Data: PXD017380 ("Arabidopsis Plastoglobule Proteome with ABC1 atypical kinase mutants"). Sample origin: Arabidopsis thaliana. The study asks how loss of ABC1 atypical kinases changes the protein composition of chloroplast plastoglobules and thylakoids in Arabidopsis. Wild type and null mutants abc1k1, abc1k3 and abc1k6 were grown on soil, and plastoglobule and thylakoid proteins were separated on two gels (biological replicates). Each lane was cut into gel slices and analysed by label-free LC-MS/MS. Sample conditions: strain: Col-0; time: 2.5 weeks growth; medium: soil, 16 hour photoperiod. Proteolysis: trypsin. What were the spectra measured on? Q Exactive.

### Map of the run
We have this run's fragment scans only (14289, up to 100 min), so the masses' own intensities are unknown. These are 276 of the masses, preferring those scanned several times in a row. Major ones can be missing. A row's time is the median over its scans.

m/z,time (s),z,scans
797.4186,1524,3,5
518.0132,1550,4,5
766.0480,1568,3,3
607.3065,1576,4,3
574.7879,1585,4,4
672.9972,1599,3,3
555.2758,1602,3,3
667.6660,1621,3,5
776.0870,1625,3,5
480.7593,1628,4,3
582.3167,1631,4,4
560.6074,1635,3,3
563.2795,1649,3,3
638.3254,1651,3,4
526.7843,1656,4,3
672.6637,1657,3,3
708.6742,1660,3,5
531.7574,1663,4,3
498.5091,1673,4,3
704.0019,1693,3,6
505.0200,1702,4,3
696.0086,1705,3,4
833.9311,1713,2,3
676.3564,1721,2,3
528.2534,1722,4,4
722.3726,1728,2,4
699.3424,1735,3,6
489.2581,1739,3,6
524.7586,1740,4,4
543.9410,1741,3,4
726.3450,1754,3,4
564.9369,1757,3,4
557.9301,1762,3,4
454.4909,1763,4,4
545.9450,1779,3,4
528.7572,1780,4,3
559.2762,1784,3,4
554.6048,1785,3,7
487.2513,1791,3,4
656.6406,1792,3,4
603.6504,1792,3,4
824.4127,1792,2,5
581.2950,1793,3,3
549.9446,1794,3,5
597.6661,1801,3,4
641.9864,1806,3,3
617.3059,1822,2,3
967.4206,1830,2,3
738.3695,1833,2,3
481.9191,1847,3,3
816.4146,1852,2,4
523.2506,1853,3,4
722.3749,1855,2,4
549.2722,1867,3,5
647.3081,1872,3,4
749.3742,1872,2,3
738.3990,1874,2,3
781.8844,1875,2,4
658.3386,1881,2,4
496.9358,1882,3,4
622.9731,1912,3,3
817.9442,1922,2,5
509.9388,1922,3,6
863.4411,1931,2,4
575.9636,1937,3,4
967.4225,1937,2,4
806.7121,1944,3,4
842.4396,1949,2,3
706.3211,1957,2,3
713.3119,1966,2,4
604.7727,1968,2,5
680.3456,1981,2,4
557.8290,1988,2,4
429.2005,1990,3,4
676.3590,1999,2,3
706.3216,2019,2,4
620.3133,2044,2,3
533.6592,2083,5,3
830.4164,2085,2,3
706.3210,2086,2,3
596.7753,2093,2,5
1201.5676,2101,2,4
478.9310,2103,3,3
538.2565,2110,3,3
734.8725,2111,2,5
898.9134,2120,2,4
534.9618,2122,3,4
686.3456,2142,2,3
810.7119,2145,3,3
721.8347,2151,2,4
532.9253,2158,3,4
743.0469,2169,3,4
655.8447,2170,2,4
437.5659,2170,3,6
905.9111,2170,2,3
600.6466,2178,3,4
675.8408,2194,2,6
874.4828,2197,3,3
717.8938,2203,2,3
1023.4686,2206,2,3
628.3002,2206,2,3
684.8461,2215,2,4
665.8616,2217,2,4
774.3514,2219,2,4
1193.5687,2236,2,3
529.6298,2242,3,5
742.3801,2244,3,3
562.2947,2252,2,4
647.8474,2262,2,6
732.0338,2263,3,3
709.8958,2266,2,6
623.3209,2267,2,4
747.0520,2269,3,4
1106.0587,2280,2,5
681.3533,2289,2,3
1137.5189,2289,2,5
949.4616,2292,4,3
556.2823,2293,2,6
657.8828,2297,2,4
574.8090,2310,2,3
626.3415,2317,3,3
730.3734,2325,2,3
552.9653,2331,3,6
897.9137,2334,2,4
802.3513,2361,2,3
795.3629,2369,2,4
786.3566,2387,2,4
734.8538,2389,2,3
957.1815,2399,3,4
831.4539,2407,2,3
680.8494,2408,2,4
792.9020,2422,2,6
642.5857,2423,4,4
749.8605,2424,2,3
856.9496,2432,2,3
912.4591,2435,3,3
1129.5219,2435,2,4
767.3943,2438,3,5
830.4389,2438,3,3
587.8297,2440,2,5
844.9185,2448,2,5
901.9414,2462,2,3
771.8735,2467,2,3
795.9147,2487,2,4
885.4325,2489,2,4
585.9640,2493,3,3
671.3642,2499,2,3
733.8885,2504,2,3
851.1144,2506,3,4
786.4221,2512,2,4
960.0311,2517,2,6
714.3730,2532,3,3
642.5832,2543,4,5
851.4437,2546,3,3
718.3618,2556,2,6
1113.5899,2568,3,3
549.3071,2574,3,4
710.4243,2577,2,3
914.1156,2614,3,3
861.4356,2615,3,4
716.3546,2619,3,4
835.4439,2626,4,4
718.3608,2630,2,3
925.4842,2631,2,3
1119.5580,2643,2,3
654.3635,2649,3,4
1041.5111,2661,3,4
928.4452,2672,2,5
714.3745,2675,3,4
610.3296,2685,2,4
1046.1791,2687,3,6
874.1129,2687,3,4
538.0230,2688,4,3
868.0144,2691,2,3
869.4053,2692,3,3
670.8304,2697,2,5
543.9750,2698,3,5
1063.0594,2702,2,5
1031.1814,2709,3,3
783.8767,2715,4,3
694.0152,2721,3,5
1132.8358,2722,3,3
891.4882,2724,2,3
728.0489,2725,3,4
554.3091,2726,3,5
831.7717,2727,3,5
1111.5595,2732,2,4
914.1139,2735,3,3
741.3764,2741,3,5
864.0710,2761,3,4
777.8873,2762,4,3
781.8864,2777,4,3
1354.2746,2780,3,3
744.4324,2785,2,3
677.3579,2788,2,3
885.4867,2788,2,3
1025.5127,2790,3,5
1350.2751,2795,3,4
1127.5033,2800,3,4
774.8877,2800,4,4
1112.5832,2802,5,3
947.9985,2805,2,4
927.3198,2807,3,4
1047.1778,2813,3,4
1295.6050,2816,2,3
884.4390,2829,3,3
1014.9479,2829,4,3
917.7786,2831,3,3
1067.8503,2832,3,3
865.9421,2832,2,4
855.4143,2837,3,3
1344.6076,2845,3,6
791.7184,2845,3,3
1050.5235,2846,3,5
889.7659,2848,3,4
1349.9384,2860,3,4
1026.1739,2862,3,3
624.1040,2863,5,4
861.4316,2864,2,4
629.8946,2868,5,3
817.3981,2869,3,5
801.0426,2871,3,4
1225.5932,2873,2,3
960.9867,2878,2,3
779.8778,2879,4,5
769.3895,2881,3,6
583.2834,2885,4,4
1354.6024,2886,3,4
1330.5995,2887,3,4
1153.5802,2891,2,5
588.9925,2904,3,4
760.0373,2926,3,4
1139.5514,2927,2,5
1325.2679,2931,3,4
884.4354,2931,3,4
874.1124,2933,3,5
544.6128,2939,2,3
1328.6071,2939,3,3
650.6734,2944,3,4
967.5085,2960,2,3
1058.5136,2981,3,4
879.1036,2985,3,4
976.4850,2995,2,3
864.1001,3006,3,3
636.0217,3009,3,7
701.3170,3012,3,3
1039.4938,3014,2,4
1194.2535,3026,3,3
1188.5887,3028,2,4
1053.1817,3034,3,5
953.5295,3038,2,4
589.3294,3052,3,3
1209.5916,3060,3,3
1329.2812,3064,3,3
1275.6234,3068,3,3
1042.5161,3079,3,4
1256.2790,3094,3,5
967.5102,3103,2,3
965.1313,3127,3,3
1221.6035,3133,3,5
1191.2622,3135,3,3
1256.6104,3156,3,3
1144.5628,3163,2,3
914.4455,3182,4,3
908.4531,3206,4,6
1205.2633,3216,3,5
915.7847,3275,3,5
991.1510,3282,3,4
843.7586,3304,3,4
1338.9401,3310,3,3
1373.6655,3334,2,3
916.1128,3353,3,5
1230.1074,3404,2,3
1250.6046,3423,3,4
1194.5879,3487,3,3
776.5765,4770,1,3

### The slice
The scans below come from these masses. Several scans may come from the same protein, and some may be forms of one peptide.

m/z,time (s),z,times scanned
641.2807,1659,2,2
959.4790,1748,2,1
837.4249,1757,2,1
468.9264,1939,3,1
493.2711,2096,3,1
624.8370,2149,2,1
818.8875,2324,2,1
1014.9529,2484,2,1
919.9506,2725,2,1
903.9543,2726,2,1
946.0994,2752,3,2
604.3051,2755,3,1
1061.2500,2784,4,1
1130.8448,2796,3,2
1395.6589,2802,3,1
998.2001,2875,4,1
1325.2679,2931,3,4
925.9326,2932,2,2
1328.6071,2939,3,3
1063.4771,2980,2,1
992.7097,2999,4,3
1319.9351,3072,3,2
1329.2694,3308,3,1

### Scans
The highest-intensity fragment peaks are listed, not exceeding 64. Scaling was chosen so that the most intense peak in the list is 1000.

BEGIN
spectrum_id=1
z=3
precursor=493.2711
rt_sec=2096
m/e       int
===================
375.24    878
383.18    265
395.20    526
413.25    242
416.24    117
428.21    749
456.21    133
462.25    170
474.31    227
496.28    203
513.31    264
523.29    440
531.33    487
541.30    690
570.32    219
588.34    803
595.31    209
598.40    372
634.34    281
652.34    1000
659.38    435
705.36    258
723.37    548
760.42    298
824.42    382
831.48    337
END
Rank 1: QADLILTAGTVTM(ox)K - high
Source protein: NAD(P)H-quinone oxidoreductase subunit K, chloroplastic (ndhK, P56756)
What each peak is:
ion	m/z
y3 +TM(ox)K	395.20
y5 +TV	595.31
y6 +G	652.34
y7 +A	723.37
y8 +T	824.42
b4	428.21
b5 +I	541.30
y6-64	588.34
y7-64	659.38
y7-18	705.36
y8-64	760.42
b5-18	523.29
a5	513.31

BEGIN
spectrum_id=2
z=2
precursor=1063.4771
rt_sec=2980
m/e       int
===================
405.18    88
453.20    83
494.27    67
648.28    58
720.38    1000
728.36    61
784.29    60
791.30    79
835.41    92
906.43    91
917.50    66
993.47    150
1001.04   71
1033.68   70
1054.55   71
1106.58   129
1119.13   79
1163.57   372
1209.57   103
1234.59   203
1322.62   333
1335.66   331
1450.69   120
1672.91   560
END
Rank 1: PGDYGWDTAGLSADPETFAR - fairly high
Source protein: Chlorophyll a-b binding protein 2, chloroplastic (LHCB1.1, P0CJ48) (or a close relative)
What each peak is:
ion	m/z
y4	494.27
y6 +PE	720.38
y7 +D	835.41
y8 +A	906.43
y9 +S	993.47
y11 +GL	1163.57
y12 +A	1234.59
y13 +T	1335.66
y14 +D	1450.69
b7	791.30

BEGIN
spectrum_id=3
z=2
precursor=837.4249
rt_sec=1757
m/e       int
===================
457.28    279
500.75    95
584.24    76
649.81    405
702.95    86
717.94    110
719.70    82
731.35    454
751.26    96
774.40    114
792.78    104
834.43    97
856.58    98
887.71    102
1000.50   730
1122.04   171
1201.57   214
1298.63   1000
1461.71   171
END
Rank 1: VIYPSNPESTEPVNK - fairly high
Source protein: B3 domain-containing protein REM19 (REM19, Q9XIB5)
What each peak is:
ion	m/z
y4	457.28
y7 +STE	774.40
y9 +PE	1000.50
y9^2	500.75
y11 +SN	1201.57
y12 +P	1298.63
y12^2	649.81
y13 +Y	1461.71
y13^2	731.35

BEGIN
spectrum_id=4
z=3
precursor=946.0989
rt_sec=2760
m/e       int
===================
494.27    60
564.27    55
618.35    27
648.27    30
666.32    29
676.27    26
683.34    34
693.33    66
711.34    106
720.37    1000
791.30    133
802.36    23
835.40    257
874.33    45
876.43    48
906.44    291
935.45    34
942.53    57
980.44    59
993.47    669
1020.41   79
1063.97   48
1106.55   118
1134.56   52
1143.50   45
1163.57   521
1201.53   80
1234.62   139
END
Against scan 2, the neutral mass is about 710.34 Da heavier. The peaks in common include that scan's y4, y6, y7, y8, y9 and y11.
Rank 1: YLTGEFPGDYGWDTAGLSADPETFAR - high
Source protein: Chlorophyll a-b binding protein 2, chloroplastic (LHCB1.1, P0CJ48) (or a close relative)
What each peak is:
ion	m/z
y4	494.27
y6 +PE	720.37
y7 +D	835.40
y8 +A	906.44
y9 +S	993.47
y10 +L	1106.55
y11 +G	1163.57
y12 +A	1234.62
y22^2	1201.53
b5	564.27
b6 +F	711.34
b9 +PGD	980.44
b10 +Y	1143.50
b6-18	693.33
a6	683.34
int(PGDYGW)	676.27

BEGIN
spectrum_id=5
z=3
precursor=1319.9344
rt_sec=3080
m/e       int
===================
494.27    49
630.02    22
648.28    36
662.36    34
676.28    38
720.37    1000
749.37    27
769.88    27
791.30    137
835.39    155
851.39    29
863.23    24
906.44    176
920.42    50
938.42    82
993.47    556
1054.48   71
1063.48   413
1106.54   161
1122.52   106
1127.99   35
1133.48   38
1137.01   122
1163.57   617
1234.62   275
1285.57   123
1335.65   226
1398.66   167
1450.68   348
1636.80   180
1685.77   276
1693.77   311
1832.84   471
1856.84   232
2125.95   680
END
Against scan 4, this peptide measures about 1121.51 Da heavier. The peaks in common include scan 4's y4, y6, y7, y8, y9, y10, y11 and y12. Shifted by that mass: that scan's b5 to 1685.77 (b16 here), b6 to 1832.84 (b17 here).
Rank 1: YLGPFSGESPSYLTGEFPGDYGWDTAGLSADPETFAR - high
Source protein: Chlorophyll a-b binding protein 2, chloroplastic (LHCB1.1, P0CJ48) (or a close relative)
What each peak is:
ion	m/z
y4	494.27
y6 +PE	720.37
y7 +D	835.39
y8 +A	906.44
y9 +S	993.47
y10 +L	1106.54
y11 +G	1163.57
y12 +A	1234.62
y13 +T	1335.65
y14 +D	1450.68
y16 +GW	1693.77
y17 +Y	1856.84
y20 +PGD	2125.95
y20^2	1063.48
y21^2 +F	1137.01
b8	851.39
b9 +S	938.42
b11 +PS	1122.52
b12 +Y	1285.57
b13 +L	1398.66
b16 +TGE	1685.77
b17 +F	1832.84
y20-18^2	1054.48
y21-18^2	1127.99
b9-18	920.42
int(PGDYGW)	676.28

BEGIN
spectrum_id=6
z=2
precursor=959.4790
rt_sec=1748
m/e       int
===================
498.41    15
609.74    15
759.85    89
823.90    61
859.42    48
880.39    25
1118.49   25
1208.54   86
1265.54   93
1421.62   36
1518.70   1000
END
Rank 1: TVAKPK(fo)GPSGSPWYGSDR - low
Source protein: Chlorophyll a-b binding protein 2, chloroplastic (LHCB1.1, P0CJ48) (or a close relative), if the peptide is right
What each peak is:
ion	m/z
y7	880.39
y11	1208.54
y12 +G	1265.54
y13 +K(fo)	1421.62
y14 +P	1518.70
y14^2	759.85
y15^2 +K	823.90
y16^2 +A	859.42

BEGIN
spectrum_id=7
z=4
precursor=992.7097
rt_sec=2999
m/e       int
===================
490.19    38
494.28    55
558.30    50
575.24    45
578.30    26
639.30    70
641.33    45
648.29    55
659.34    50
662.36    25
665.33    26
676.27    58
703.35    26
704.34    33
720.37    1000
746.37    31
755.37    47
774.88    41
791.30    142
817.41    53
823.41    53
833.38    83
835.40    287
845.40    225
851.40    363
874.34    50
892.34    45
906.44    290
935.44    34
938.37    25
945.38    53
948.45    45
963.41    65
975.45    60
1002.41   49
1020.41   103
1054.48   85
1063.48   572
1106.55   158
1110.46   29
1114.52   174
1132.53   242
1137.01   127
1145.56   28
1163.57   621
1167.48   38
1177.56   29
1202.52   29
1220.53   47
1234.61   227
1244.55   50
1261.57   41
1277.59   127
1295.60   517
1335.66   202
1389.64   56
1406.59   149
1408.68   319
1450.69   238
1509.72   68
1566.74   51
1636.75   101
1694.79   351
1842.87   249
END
Compared with scan 4, this peptide measures about 1131.53 Da heavier. Shared peaks include that scan's y4, y6, y7, y8, y10, y11 and y12. Shifted by that mass: scan 4's b6 to 1842.87 (b17 here).
Rank 1: YLGPFSGEPPSYLTGEFPGDYGWDTAGLSADPETFAR - high
Source protein: a variant or close relative of Chlorophyll a-b binding protein 2, chloroplastic (LHCB1.1, P0CJ48)
What each peak is:
ion	m/z
y4	494.28
y6 +PE	720.37
y7 +D	835.40
y8 +A	906.44
y10 +LS	1106.55
y11 +G	1163.57
y12 +A	1234.61
y13 +T	1335.66
y14 +D	1450.69
y15 +W	1636.75
y20^2	1063.48
y21^2 +F	1137.01
b5	578.30
b6 +S	665.33
b8 +GE	851.40
b9 +P	948.45
b11 +PS	1132.53
b12 +Y	1295.60
b13 +L	1408.68
b14 +T	1509.72
b15 +G	1566.74
b17 +EF	1842.87
y6-17	703.35
y9-18	975.45
y11-18	1145.56
y20-18^2	1054.48
b7-18	704.34
b8-18	833.38
b11-18	1114.52
b12-18	1277.59
a8	823.41
int(PPSYLT)	659.34
int(PGDYGW)	676.27

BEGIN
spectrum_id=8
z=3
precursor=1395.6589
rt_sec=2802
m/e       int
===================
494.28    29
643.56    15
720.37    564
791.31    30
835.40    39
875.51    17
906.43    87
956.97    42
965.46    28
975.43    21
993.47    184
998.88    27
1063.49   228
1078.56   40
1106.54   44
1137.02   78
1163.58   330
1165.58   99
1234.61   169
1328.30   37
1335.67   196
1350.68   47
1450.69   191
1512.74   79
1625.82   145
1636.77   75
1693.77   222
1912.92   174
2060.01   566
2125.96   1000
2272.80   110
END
Against scan 5, this peptide measures about 227.17 Da heavier. Recurring here: that scan's y11, y12, y13, y14, y16, y20, y20^2 and y21^2. Shifted by that mass: that scan's b8 to 1078.56 (b10 here), b9 to 1165.58 (b11 here), b12 to 1512.74 (b14 here), b13 to 1625.82 (b15 here), b16 to 1912.92 (b18 here).
Rank 1: VKYLGPFSGESPSYLTGEFPGDYGWDTAGLSADPETFAR - fairly high
Source protein: Chlorophyll a-b binding protein 2, chloroplastic (LHCB1.1, P0CJ48) (or a close relative)
What each peak is:
ion	m/z
y4	494.28
y6 +PE	720.37
y7 +D	835.40
y8 +A	906.43
y9 +S	993.47
y10 +L	1106.54
y11 +G	1163.58
y12 +A	1234.61
y13 +T	1335.67
y14 +D	1450.69
y15 +W	1636.77
y16 +G	1693.77
y20	2125.96
y20^2	1063.49
y21^2 +F	1137.02
b10	1078.56
b11 +S	1165.58
b14 +PSY	1512.74
b15 +L	1625.82
b18 +TGE	1912.92
b18^2	956.97
b19 +F	2060.01

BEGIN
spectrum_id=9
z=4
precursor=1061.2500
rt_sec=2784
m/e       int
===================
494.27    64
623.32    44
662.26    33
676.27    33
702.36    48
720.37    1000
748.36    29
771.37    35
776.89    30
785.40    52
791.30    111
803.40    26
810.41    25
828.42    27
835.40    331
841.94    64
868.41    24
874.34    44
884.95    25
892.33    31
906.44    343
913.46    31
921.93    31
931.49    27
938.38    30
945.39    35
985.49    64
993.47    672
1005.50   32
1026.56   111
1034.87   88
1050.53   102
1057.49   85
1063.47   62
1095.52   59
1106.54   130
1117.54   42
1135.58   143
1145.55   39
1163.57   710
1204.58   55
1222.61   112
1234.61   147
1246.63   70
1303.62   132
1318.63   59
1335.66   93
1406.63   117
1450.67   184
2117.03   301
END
Rank 1: VK(cam)YLGPFSGESPSYLTGEFPGDYGWDTAGLSADPETFAR - very low; alternatively VKYLGPFSGE(cam)SPSYLTGEFPGDYGWDTAGLSADPETFAR - very low
Source protein: Chlorophyll a-b binding protein 2, chloroplastic (LHCB1.1, P0CJ48) (or a close relative), if the peptide is right
What each peak is, assuming the first:
ion	m/z
y4	494.27
y5 +E	623.32
y6 +P	720.37
y7 +D	835.40
y8 +A	906.44
y9 +S	993.47
y10 +L	1106.54
y11 +G	1163.57
y12 +A	1234.61
y13 +T	1335.66
y14 +D	1450.67
y20^2	1063.47
b10	1135.58
b11 +S	1222.61
b14^2 +PSY	785.40
b15^2 +L	841.94
b18^2 +TGE	985.49
b19 +F	2117.03
b24^2	1303.62
y6-18	702.36
y11-18	1145.55
y13-17	1318.63
b8-18	931.49
b11-18	1204.58
int(PGDYGW)	676.27

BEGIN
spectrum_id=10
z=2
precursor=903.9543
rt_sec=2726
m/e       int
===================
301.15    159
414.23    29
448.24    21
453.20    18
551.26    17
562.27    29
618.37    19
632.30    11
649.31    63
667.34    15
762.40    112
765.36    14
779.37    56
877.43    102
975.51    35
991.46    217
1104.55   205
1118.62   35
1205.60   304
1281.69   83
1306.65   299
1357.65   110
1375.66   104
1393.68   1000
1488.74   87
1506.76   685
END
Rank 1: NSVISTTLNDLSNWSR - high
Source protein: NAD(P)H-quinone oxidoreductase subunit K, chloroplastic (ndhK, P56756)
What each peak is:
ion	m/z
y4	562.27
y5 +S	649.31
y6 +L	762.40
y7 +D	877.43
y8 +N	991.46
y9 +L	1104.55
y10 +T	1205.60
y11 +T	1306.65
y12 +S	1393.68
y13 +I	1506.76
b4	414.23
y12-18	1375.66
y13-18	1488.74

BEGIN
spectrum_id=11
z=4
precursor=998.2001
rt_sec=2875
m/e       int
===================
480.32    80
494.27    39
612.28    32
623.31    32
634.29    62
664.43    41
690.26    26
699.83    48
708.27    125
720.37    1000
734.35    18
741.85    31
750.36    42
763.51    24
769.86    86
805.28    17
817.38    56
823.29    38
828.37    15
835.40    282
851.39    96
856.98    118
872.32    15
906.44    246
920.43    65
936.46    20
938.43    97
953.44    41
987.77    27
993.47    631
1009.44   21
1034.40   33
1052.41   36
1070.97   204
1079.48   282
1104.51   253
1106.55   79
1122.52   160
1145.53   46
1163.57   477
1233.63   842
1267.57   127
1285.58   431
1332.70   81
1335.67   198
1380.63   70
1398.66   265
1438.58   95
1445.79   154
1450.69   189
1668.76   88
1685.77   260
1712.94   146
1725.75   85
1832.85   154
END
Relative to scan 5, the neutral mass is about 31.99 Da heavier. The peaks in common include that scan's y6, y7, y8, y9, y10, y11, y13 and y14. Moved by the same mass, divided by the ion's charge: scan 5's y20^2 to 1079.48.
Rank 1: YLGPFSGESPSYLTGEFPGDYGW(diox)DTAGLSADPETFAR - fairly high
Source protein: Chlorophyll a-b binding protein 2, chloroplastic (LHCB1.1, P0CJ48) (or a close relative)
What each peak is:
ion	m/z
y4	494.27
y5 +E	623.31
y6 +P	720.37
y7 +D	835.40
y8 +A	906.44
y9 +S	993.47
y10 +L	1106.55
y11 +G	1163.57
y13 +TA	1335.67
y14 +D	1450.69
y15 +W(diox)	1668.76
y20^2	1079.48
b8	851.39
b9 +S	938.43
b11 +PS	1122.52
b12 +Y	1285.58
b13 +L	1398.66
b16 +TGE	1685.77
b17 +F	1832.85
y7-18	817.38
y20-17^2	1070.97
b9-18	920.43
b11-18	1104.51
b12-18	1267.57
int(PGDYGW(diox))	708.27

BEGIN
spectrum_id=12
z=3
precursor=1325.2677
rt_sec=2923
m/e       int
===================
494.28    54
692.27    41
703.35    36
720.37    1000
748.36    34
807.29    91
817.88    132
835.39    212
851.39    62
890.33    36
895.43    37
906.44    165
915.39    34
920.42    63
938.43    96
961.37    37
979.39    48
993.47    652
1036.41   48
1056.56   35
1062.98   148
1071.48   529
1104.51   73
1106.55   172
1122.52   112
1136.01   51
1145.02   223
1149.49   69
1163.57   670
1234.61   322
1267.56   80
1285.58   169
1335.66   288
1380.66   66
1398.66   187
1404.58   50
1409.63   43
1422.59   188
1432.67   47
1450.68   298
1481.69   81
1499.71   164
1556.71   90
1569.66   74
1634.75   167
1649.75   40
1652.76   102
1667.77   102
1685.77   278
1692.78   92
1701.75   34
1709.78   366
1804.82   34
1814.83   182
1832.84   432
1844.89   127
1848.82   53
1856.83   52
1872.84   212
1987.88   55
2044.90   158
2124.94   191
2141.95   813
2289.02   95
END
Compared with scan 5, this peptide measures about 16.00 Da heavier. Recurring here: scan 5's y7, y8, y9, y10, y11, y12, y13 and y14. Shifted by that mass, divided by the ion's charge: scan 5's y16 to 1709.78, y17 to 1872.84, y20 to 2141.95, y20^2 to 1071.48, y21^2 to 1145.02.
Rank 1: YLGPFSGESPSYLTGEFPGDYGW(ox)DTAGLSADPETFAR - fairly high
Source protein: Chlorophyll a-b binding protein 2, chloroplastic (LHCB1.1, P0CJ48) (or a close relative)
What each peak is:
ion	m/z
y6	720.37
y7 +D	835.39
y8 +A	906.44
y9 +S	993.47
y10 +L	1106.55
y11 +G	1163.57
y12 +A	1234.61
y13 +T	1335.66
y14 +D	1450.68
y15 +W(ox)	1652.76
y16 +G	1709.78
y17 +Y	1872.84
y18 +D	1987.88
y19 +G	2044.90
y20 +P	2141.95
y20^2	1071.48
y21 +F	2289.02
y21^2	1145.02
b8	851.39
b9 +S	938.43
b11 +PS	1122.52
b12 +Y	1285.58
b13 +L	1398.66
b14 +T	1499.71
b16 +GE	1685.77
b17 +F	1832.84
y6-17	703.35
y14-18	1432.67
y15-18	1634.75
y15-18^2	817.88
y21-18^2	1136.01
b9-18	920.42
b11-18	1104.51
b12-18	1267.56
b13-18	1380.66
b14-18	1481.69
b16-18	1667.77
b17-18	1814.83
int(PGDYGW(ox))	692.27

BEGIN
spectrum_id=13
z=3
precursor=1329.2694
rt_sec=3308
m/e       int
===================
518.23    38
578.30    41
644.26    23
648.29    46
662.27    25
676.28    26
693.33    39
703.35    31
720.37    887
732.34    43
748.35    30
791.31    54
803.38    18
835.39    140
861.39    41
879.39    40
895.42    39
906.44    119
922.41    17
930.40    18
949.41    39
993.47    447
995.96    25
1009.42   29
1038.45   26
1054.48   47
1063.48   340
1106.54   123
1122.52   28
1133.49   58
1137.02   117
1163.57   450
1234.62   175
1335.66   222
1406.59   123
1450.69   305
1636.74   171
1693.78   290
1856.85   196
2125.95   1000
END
Relative to scan 5, this peptide measures about 28.00 Da heavier. The peaks in common include that scan's y11, y12, y13, y14, y16, y17, y20 and y21^2. Moved by the same mass: that scan's b8 to 879.39.
Rank 1: YLGPFS(fo)GESPSYLTGEFPGDYGWDTAGLSADPETFAR - fairly high
Source protein: Chlorophyll a-b binding protein 2, chloroplastic (LHCB1.1, P0CJ48) (or a close relative)
What each peak is:
ion	m/z
y6	720.37
y7 +D	835.39
y8 +A	906.44
y9 +S	993.47
y10 +L	1106.54
y11 +G	1163.57
y12 +A	1234.62
y13 +T	1335.66
y14 +D	1450.69
y15 +W	1636.74
y16 +G	1693.78
y17 +Y	1856.85
y20 +PGD	2125.95
y21^2 +F	1137.02
b5	578.30
b6 +S(fo)	693.33
b8 +GE	879.39
b10 +SP	1063.48
y6-17	703.35
y20-18^2	1054.48
b7-18	732.34
b8-18	861.39

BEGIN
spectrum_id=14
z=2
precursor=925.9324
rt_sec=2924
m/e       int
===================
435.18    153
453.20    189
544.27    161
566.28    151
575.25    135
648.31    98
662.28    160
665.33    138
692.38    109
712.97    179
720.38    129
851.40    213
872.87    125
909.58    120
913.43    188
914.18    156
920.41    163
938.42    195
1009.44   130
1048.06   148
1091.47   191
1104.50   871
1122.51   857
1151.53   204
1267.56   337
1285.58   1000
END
Compared with scan 5, this peptide measures about 2106.93 Da lighter. Recurring here: scan 5's b8, b9, b11 and b12.
Rank 1: YLGPFSGESPSYLTGEF - fairly high
Source protein: Chlorophyll a-b binding protein 2, chloroplastic (LHCB1.1, P0CJ48) (or a close relative)
What each peak is:
ion	m/z
y4	453.20
y5 +L	566.28
y8 +PSY	913.43
b6	665.33
b8 +GE	851.40
b9 +S	938.42
b11 +PS	1122.51
b12 +Y	1285.58
b9-18	920.41
b11-18	1104.50
b12-18	1267.56

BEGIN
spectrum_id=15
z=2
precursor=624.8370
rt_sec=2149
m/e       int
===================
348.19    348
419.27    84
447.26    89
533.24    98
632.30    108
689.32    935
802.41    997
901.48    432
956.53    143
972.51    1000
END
Rank 1: YLAVLGVENDR - high
Source protein: PsbP domain-containing protein 1, chloroplastic (PPD1, O23403)
What each peak is:
ion	m/z
y4	533.24
y5 +V	632.30
y6 +G	689.32
y7 +L	802.41
y8 +V	901.48
y9 +A	972.51
b3 +YLA	348.19
b4 +V	447.26
a4	419.27

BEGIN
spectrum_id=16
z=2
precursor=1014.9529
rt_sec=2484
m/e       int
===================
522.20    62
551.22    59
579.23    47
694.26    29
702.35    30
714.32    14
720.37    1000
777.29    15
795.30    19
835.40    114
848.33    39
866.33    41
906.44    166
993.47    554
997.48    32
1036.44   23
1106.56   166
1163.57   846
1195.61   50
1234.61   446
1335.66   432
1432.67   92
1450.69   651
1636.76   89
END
Relative to scan 2, this peptide measures about 97.05 Da lighter. The peaks in common include that scan's y6, y7, y8, y9, y11, y12, y13 and y14. Shifted by that mass: that scan's b7 to 694.26 (b6 here).
Rank 1: GDYGWDTAGLSADPETFAR - high
Source protein: Chlorophyll a-b binding protein 2, chloroplastic (LHCB1.1, P0CJ48) (or a close relative)
What each peak is:
ion	m/z
y6	720.37
y7 +D	835.40
y8 +A	906.44
y9 +S	993.47
y10 +L	1106.56
y11 +G	1163.57
y12 +A	1234.61
y13 +T	1335.66
y14 +D	1450.69
y15 +W	1636.76
b5	579.23
b6 +D	694.26
b7 +T	795.30
b8 +A	866.33
b10 +GL	1036.44
y6-18	702.35
y14-18	1432.67
b7-18	777.29
b8-18	848.33
a5	551.22
int(DYGW)	522.20

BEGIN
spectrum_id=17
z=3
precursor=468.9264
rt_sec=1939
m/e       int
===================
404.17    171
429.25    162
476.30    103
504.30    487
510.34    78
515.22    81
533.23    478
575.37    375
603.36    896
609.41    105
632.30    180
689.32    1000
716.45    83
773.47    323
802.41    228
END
Against scan 15, the neutral mass is about 156.10 Da heavier. The peaks in common include scan 15's y4, y5, y6 and y7. Moved by the same mass: that scan's b3 to 504.30 (b4 here), b4 to 603.36 (b5 here).
Rank 1: RYLAVLGVENDR - fairly high
Source protein: PsbP domain-containing protein 1, chloroplastic (PPD1, O23403)
What each peak is:
ion	m/z
y4	533.23
y5 +V	632.30
y6 +G	689.32
y7 +L	802.41
b4	504.30
b5 +V	603.36
b6 +L	716.45
b7 +G	773.47
y4-18	515.22
a4	476.30
a5	575.37

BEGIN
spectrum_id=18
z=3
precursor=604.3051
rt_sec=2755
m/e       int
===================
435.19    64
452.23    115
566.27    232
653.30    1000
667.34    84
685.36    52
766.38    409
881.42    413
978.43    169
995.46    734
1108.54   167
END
Rank 1: NSVISTTLNDLSNW(kyn)SR - low
Source protein: NAD(P)H-quinone oxidoreductase subunit K, chloroplastic (ndhK, P56756), if the peptide is right
What each peak is:
ion	m/z
y3 +W(kyn)SR	452.23
y4 +N	566.27
y5 +S	653.30
y6 +L	766.38
y7 +D	881.42
y8 +N	995.46
y9 +L	1108.54
y3-17	435.19
y8-17	978.43
b7-18	685.36

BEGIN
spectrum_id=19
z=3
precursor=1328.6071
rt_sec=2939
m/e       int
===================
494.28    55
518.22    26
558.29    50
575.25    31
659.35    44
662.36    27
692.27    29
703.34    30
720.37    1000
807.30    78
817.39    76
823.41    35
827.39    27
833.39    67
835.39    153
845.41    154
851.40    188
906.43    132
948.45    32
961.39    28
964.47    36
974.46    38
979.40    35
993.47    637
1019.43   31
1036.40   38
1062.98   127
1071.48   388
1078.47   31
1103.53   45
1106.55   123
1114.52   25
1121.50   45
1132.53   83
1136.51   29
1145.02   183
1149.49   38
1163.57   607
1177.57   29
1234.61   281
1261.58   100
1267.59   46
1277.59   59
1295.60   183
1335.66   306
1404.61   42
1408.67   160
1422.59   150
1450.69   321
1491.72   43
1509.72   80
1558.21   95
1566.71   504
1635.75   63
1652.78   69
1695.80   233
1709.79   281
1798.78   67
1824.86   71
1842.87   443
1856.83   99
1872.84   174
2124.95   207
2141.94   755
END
Compared with scan 7, the neutral mass is about 15.99 Da heavier. Shared peaks include that scan's y6, y7, y8, y10, y11, y12, y13 and y14. Moved by the same mass, divided by the ion's charge: scan 7's y15 to 1652.78, y20^2 to 1071.48, y21^2 to 1145.02.
Rank 1: YLGPFSGEPPSYLTGEFPGDYGW(ox)DTAGLSADPETFAR - fairly high
Source protein: a variant or close relative of Chlorophyll a-b binding protein 2, chloroplastic (LHCB1.1, P0CJ48)
What each peak is:
ion	m/z
y4	494.28
y6 +PE	720.37
y7 +D	835.39
y8 +A	906.43
y9 +S	993.47
y10 +L	1106.55
y11 +G	1163.57
y12 +A	1234.61
y13 +T	1335.66
y14 +D	1450.69
y15 +W(ox)	1652.78
y16 +G	1709.79
y17 +Y	1872.84
y20 +PGD	2141.94
y20^2	1071.48
y21^2 +F	1145.02
b8	851.40
b9 +P	948.45
b11 +PS	1132.53
b12 +Y	1295.60
b13 +L	1408.67
b14 +T	1509.72
b16 +GE	1695.80
b17 +F	1842.87
y6-17	703.34
y7-18	817.39
y15-17	1635.75
y20-17	2124.95
y21-17^2	1136.51
y29-18^2	1558.21
b8-18	833.39
b11-18	1114.52
b12-18	1277.59
b14-18	1491.72
b17-18	1824.86
int(PFSGE)	518.22
int(PPSYL)	558.29
int(PPSYLT)	659.35
int(PGDYGW(ox))	692.27

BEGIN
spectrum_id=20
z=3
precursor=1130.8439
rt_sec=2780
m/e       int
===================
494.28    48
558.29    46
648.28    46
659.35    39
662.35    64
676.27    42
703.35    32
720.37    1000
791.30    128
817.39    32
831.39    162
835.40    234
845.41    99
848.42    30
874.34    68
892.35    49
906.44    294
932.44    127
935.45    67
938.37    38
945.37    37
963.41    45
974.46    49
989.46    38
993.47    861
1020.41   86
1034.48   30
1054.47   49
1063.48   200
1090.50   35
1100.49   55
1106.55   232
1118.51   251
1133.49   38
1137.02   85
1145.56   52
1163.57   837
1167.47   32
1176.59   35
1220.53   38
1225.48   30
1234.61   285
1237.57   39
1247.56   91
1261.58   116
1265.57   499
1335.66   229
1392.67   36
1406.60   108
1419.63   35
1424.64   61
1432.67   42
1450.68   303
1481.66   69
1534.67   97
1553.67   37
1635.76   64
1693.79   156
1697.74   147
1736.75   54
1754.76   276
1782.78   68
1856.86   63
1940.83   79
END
Relative to scan 4, this peptide measures about 554.24 Da heavier. The peaks in common include scan 4's y6, y7, y8, y9, y10, y11 and y12. Moved by the same mass: scan 4's b5 to 1118.51 (b11 here), b6 to 1265.57 (b12 here), b9 to 1534.67 (b15 here), b10 to 1697.74 (b16 here).
Rank 1: SGEPPSYLTGEFPGDYGWDTAGLSADPETFAR - high
Source protein: a variant or close relative of Chlorophyll a-b binding protein 2, chloroplastic (LHCB1.1, P0CJ48)
What each peak is:
ion	m/z
y6	720.37
y7 +D	835.40
y8 +A	906.44
y9 +S	993.47
y10 +L	1106.55
y11 +G	1163.57
y12 +A	1234.61
y13 +T	1335.66
y14 +D	1450.68
y16 +GW	1693.79
y17 +Y	1856.86
y20^2 +PGD	1063.48
y21^2 +F	1137.02
b8	831.39
b9 +T	932.44
b10 +G	989.46
b11 +E	1118.51
b12 +F	1265.57
b15 +PGD	1534.67
b16 +Y	1697.74
b17 +G	1754.76
b18 +W	1940.83
y6-17	703.35
y7-18	817.39
y11-18	1145.56
y14-18	1432.67
y20-18^2	1054.47
b11-18	1100.49
b12-18	1247.56
b17-18	1736.75
int(PPSYL)	558.29
int(PPSYLT)	659.35

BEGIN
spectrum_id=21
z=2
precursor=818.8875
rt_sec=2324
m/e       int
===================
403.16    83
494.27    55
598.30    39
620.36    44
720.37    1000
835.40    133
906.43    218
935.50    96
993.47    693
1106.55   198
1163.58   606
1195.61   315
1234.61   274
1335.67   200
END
Against scan 16, this peptide measures about 392.13 Da lighter. Recurring here: that scan's y6, y7, y8, y9, y10, y11, y12 and y13. Shifted by that mass: scan 16's b7 to 403.16 (b3 here).
Rank 1: WDTAGLSADPETFAR - high
Source protein: Chlorophyll a-b binding protein 2, chloroplastic (LHCB1.1, P0CJ48) (or a close relative)
What each peak is:
ion	m/z
y4	494.27
y6 +PE	720.37
y7 +D	835.40
y8 +A	906.43
y9 +S	993.47
y10 +L	1106.55
y11 +G	1163.58
y12 +A	1234.61
y13 +T	1335.67
b3 +WDT	403.16

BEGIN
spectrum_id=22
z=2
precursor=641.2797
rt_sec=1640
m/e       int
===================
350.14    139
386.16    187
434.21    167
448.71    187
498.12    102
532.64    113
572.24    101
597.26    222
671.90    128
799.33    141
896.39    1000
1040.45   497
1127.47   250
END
Rank 1: GPSGSPW(ox)YGSDR - medium
Source protein: Chlorophyll a-b binding protein 2, chloroplastic (LHCB1.1, P0CJ48) (or a close relative), if the peptide is right
What each peak is:
ion	m/z
y4	434.21
y5 +Y	597.26
y6 +W(ox)	799.33
y7 +P	896.39
y9 +GS	1040.45
y10 +S	1127.47
b5	386.16

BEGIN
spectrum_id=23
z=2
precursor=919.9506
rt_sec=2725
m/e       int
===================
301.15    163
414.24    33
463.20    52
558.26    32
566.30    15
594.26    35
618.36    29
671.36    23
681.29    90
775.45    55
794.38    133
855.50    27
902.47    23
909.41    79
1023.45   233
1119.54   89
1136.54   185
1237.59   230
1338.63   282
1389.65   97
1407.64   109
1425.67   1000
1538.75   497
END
Compared with scan 10, the neutral mass is about 31.99 Da heavier. Recurring here: scan 10's b4. Moved by the same mass: scan 10's y4 to 594.26, y5 to 681.29, y6 to 794.38, y7 to 909.41, y8 to 1023.45.
Rank 1: NSVISTTLNDLSNW(diox)SR - fairly high
Source protein: NAD(P)H-quinone oxidoreductase subunit K, chloroplastic (ndhK, P56756)
What each peak is:
ion	m/z
y4	594.26
y5 +S	681.29
y6 +L	794.38
y7 +D	909.41
y8 +N	1023.45
y9 +L	1136.54
y10 +T	1237.59
y11 +T	1338.63
y12 +S	1425.67
y13 +I	1538.75
b4	414.24
y3-17	463.20
y12-18	1407.64

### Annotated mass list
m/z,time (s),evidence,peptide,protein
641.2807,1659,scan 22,GPSGSPW(ox)YGSDR (uncertain),"LHCB1.1 (or a close relative), if the peptide is right"
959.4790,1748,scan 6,TVAKPK(fo)GPSGSPWYGSDR (only a guess),"LHCB1.1 (or a close relative), if the peptide is right"
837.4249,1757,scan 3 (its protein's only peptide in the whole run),VIYPSNPESTEPVNK,REM19 (rests on one peptide)
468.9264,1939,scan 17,RYLAVLGVENDR,PPD1
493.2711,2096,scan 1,QADLILTAGTVTM(ox)K,ndhK
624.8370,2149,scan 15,YLAVLGVENDR,PPD1
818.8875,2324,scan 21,WDTAGLSADPETFAR,LHCB1.1 (or a close relative)
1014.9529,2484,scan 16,GDYGWDTAGLSADPETFAR,LHCB1.1 (or a close relative)
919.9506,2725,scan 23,NSVISTTLNDLSNW(diox)SR,ndhK
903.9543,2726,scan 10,NSVISTTLNDLSNWSR,ndhK
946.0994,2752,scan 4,YLTGEFPGDYGWDTAGLSADPETFAR,LHCB1.1 (or a close relative)
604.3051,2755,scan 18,NSVISTTLNDLSNW(kyn)SR (only a guess),"ndhK, if the peptide is right"
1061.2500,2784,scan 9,VK(cam)YLGPFSGESPSYLTGEFPGDYGWDTAGLSADPETFAR (only a guess),"LHCB1.1 (or a close relative), if the peptide is right"
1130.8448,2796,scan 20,SGEPPSYLTGEFPGDYGWDTAGLSADPETFAR,a variant or close relative of LHCB1.1
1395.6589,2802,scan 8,VKYLGPFSGESPSYLTGEFPGDYGWDTAGLSADPETFAR,LHCB1.1 (or a close relative)
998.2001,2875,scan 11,YLGPFSGESPSYLTGEFPGDYGW(diox)DTAGLSADPETFAR,LHCB1.1 (or a close relative)
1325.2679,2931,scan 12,YLGPFSGESPSYLTGEFPGDYGW(ox)DTAGLSADPETFAR,LHCB1.1 (or a close relative)
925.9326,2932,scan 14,YLGPFSGESPSYLTGEF,LHCB1.1 (or a close relative)
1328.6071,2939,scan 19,YLGPFSGEPPSYLTGEFPGDYGW(ox)DTAGLSADPETFAR,a variant or close relative of LHCB1.1
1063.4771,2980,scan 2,PGDYGWDTAGLSADPETFAR,LHCB1.1 (or a close relative)
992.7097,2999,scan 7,YLGPFSGEPPSYLTGEFPGDYGWDTAGLSADPETFAR,a variant or close relative of LHCB1.1
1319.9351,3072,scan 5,YLGPFSGESPSYLTGEFPGDYGWDTAGLSADPETFAR,LHCB1.1 (or a close relative)
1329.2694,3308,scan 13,YLGPFS(fo)GESPSYLTGEFPGDYGWDTAGLSADPETFAR,LHCB1.1 (or a close relative)

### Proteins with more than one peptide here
- Scans 1, 10 and 23: 2 peptides of NAD(P)H-quinone oxidoreductase subunit K, chloroplastic (ndhK, P56756). These scans cover residues 15-30 and 71-84 of its 225 residues. Scan 18 may belong here too.
- Scans 2, 4, 5, 7, 8, 11, 12, 13, 14, 16, 19, 20 and 21: 9 peptides of Chlorophyll a-b binding protein 2, chloroplastic (LHCB1.1, P0CJ48) or of its close relatives. Scans 6, 9 and 22 may belong here too.
- Scans 15 and 17: 2 peptides of PsbP domain-containing protein 1, chloroplastic (PPD1, O23403). These scans cover residues 244-255 of its 287 residues.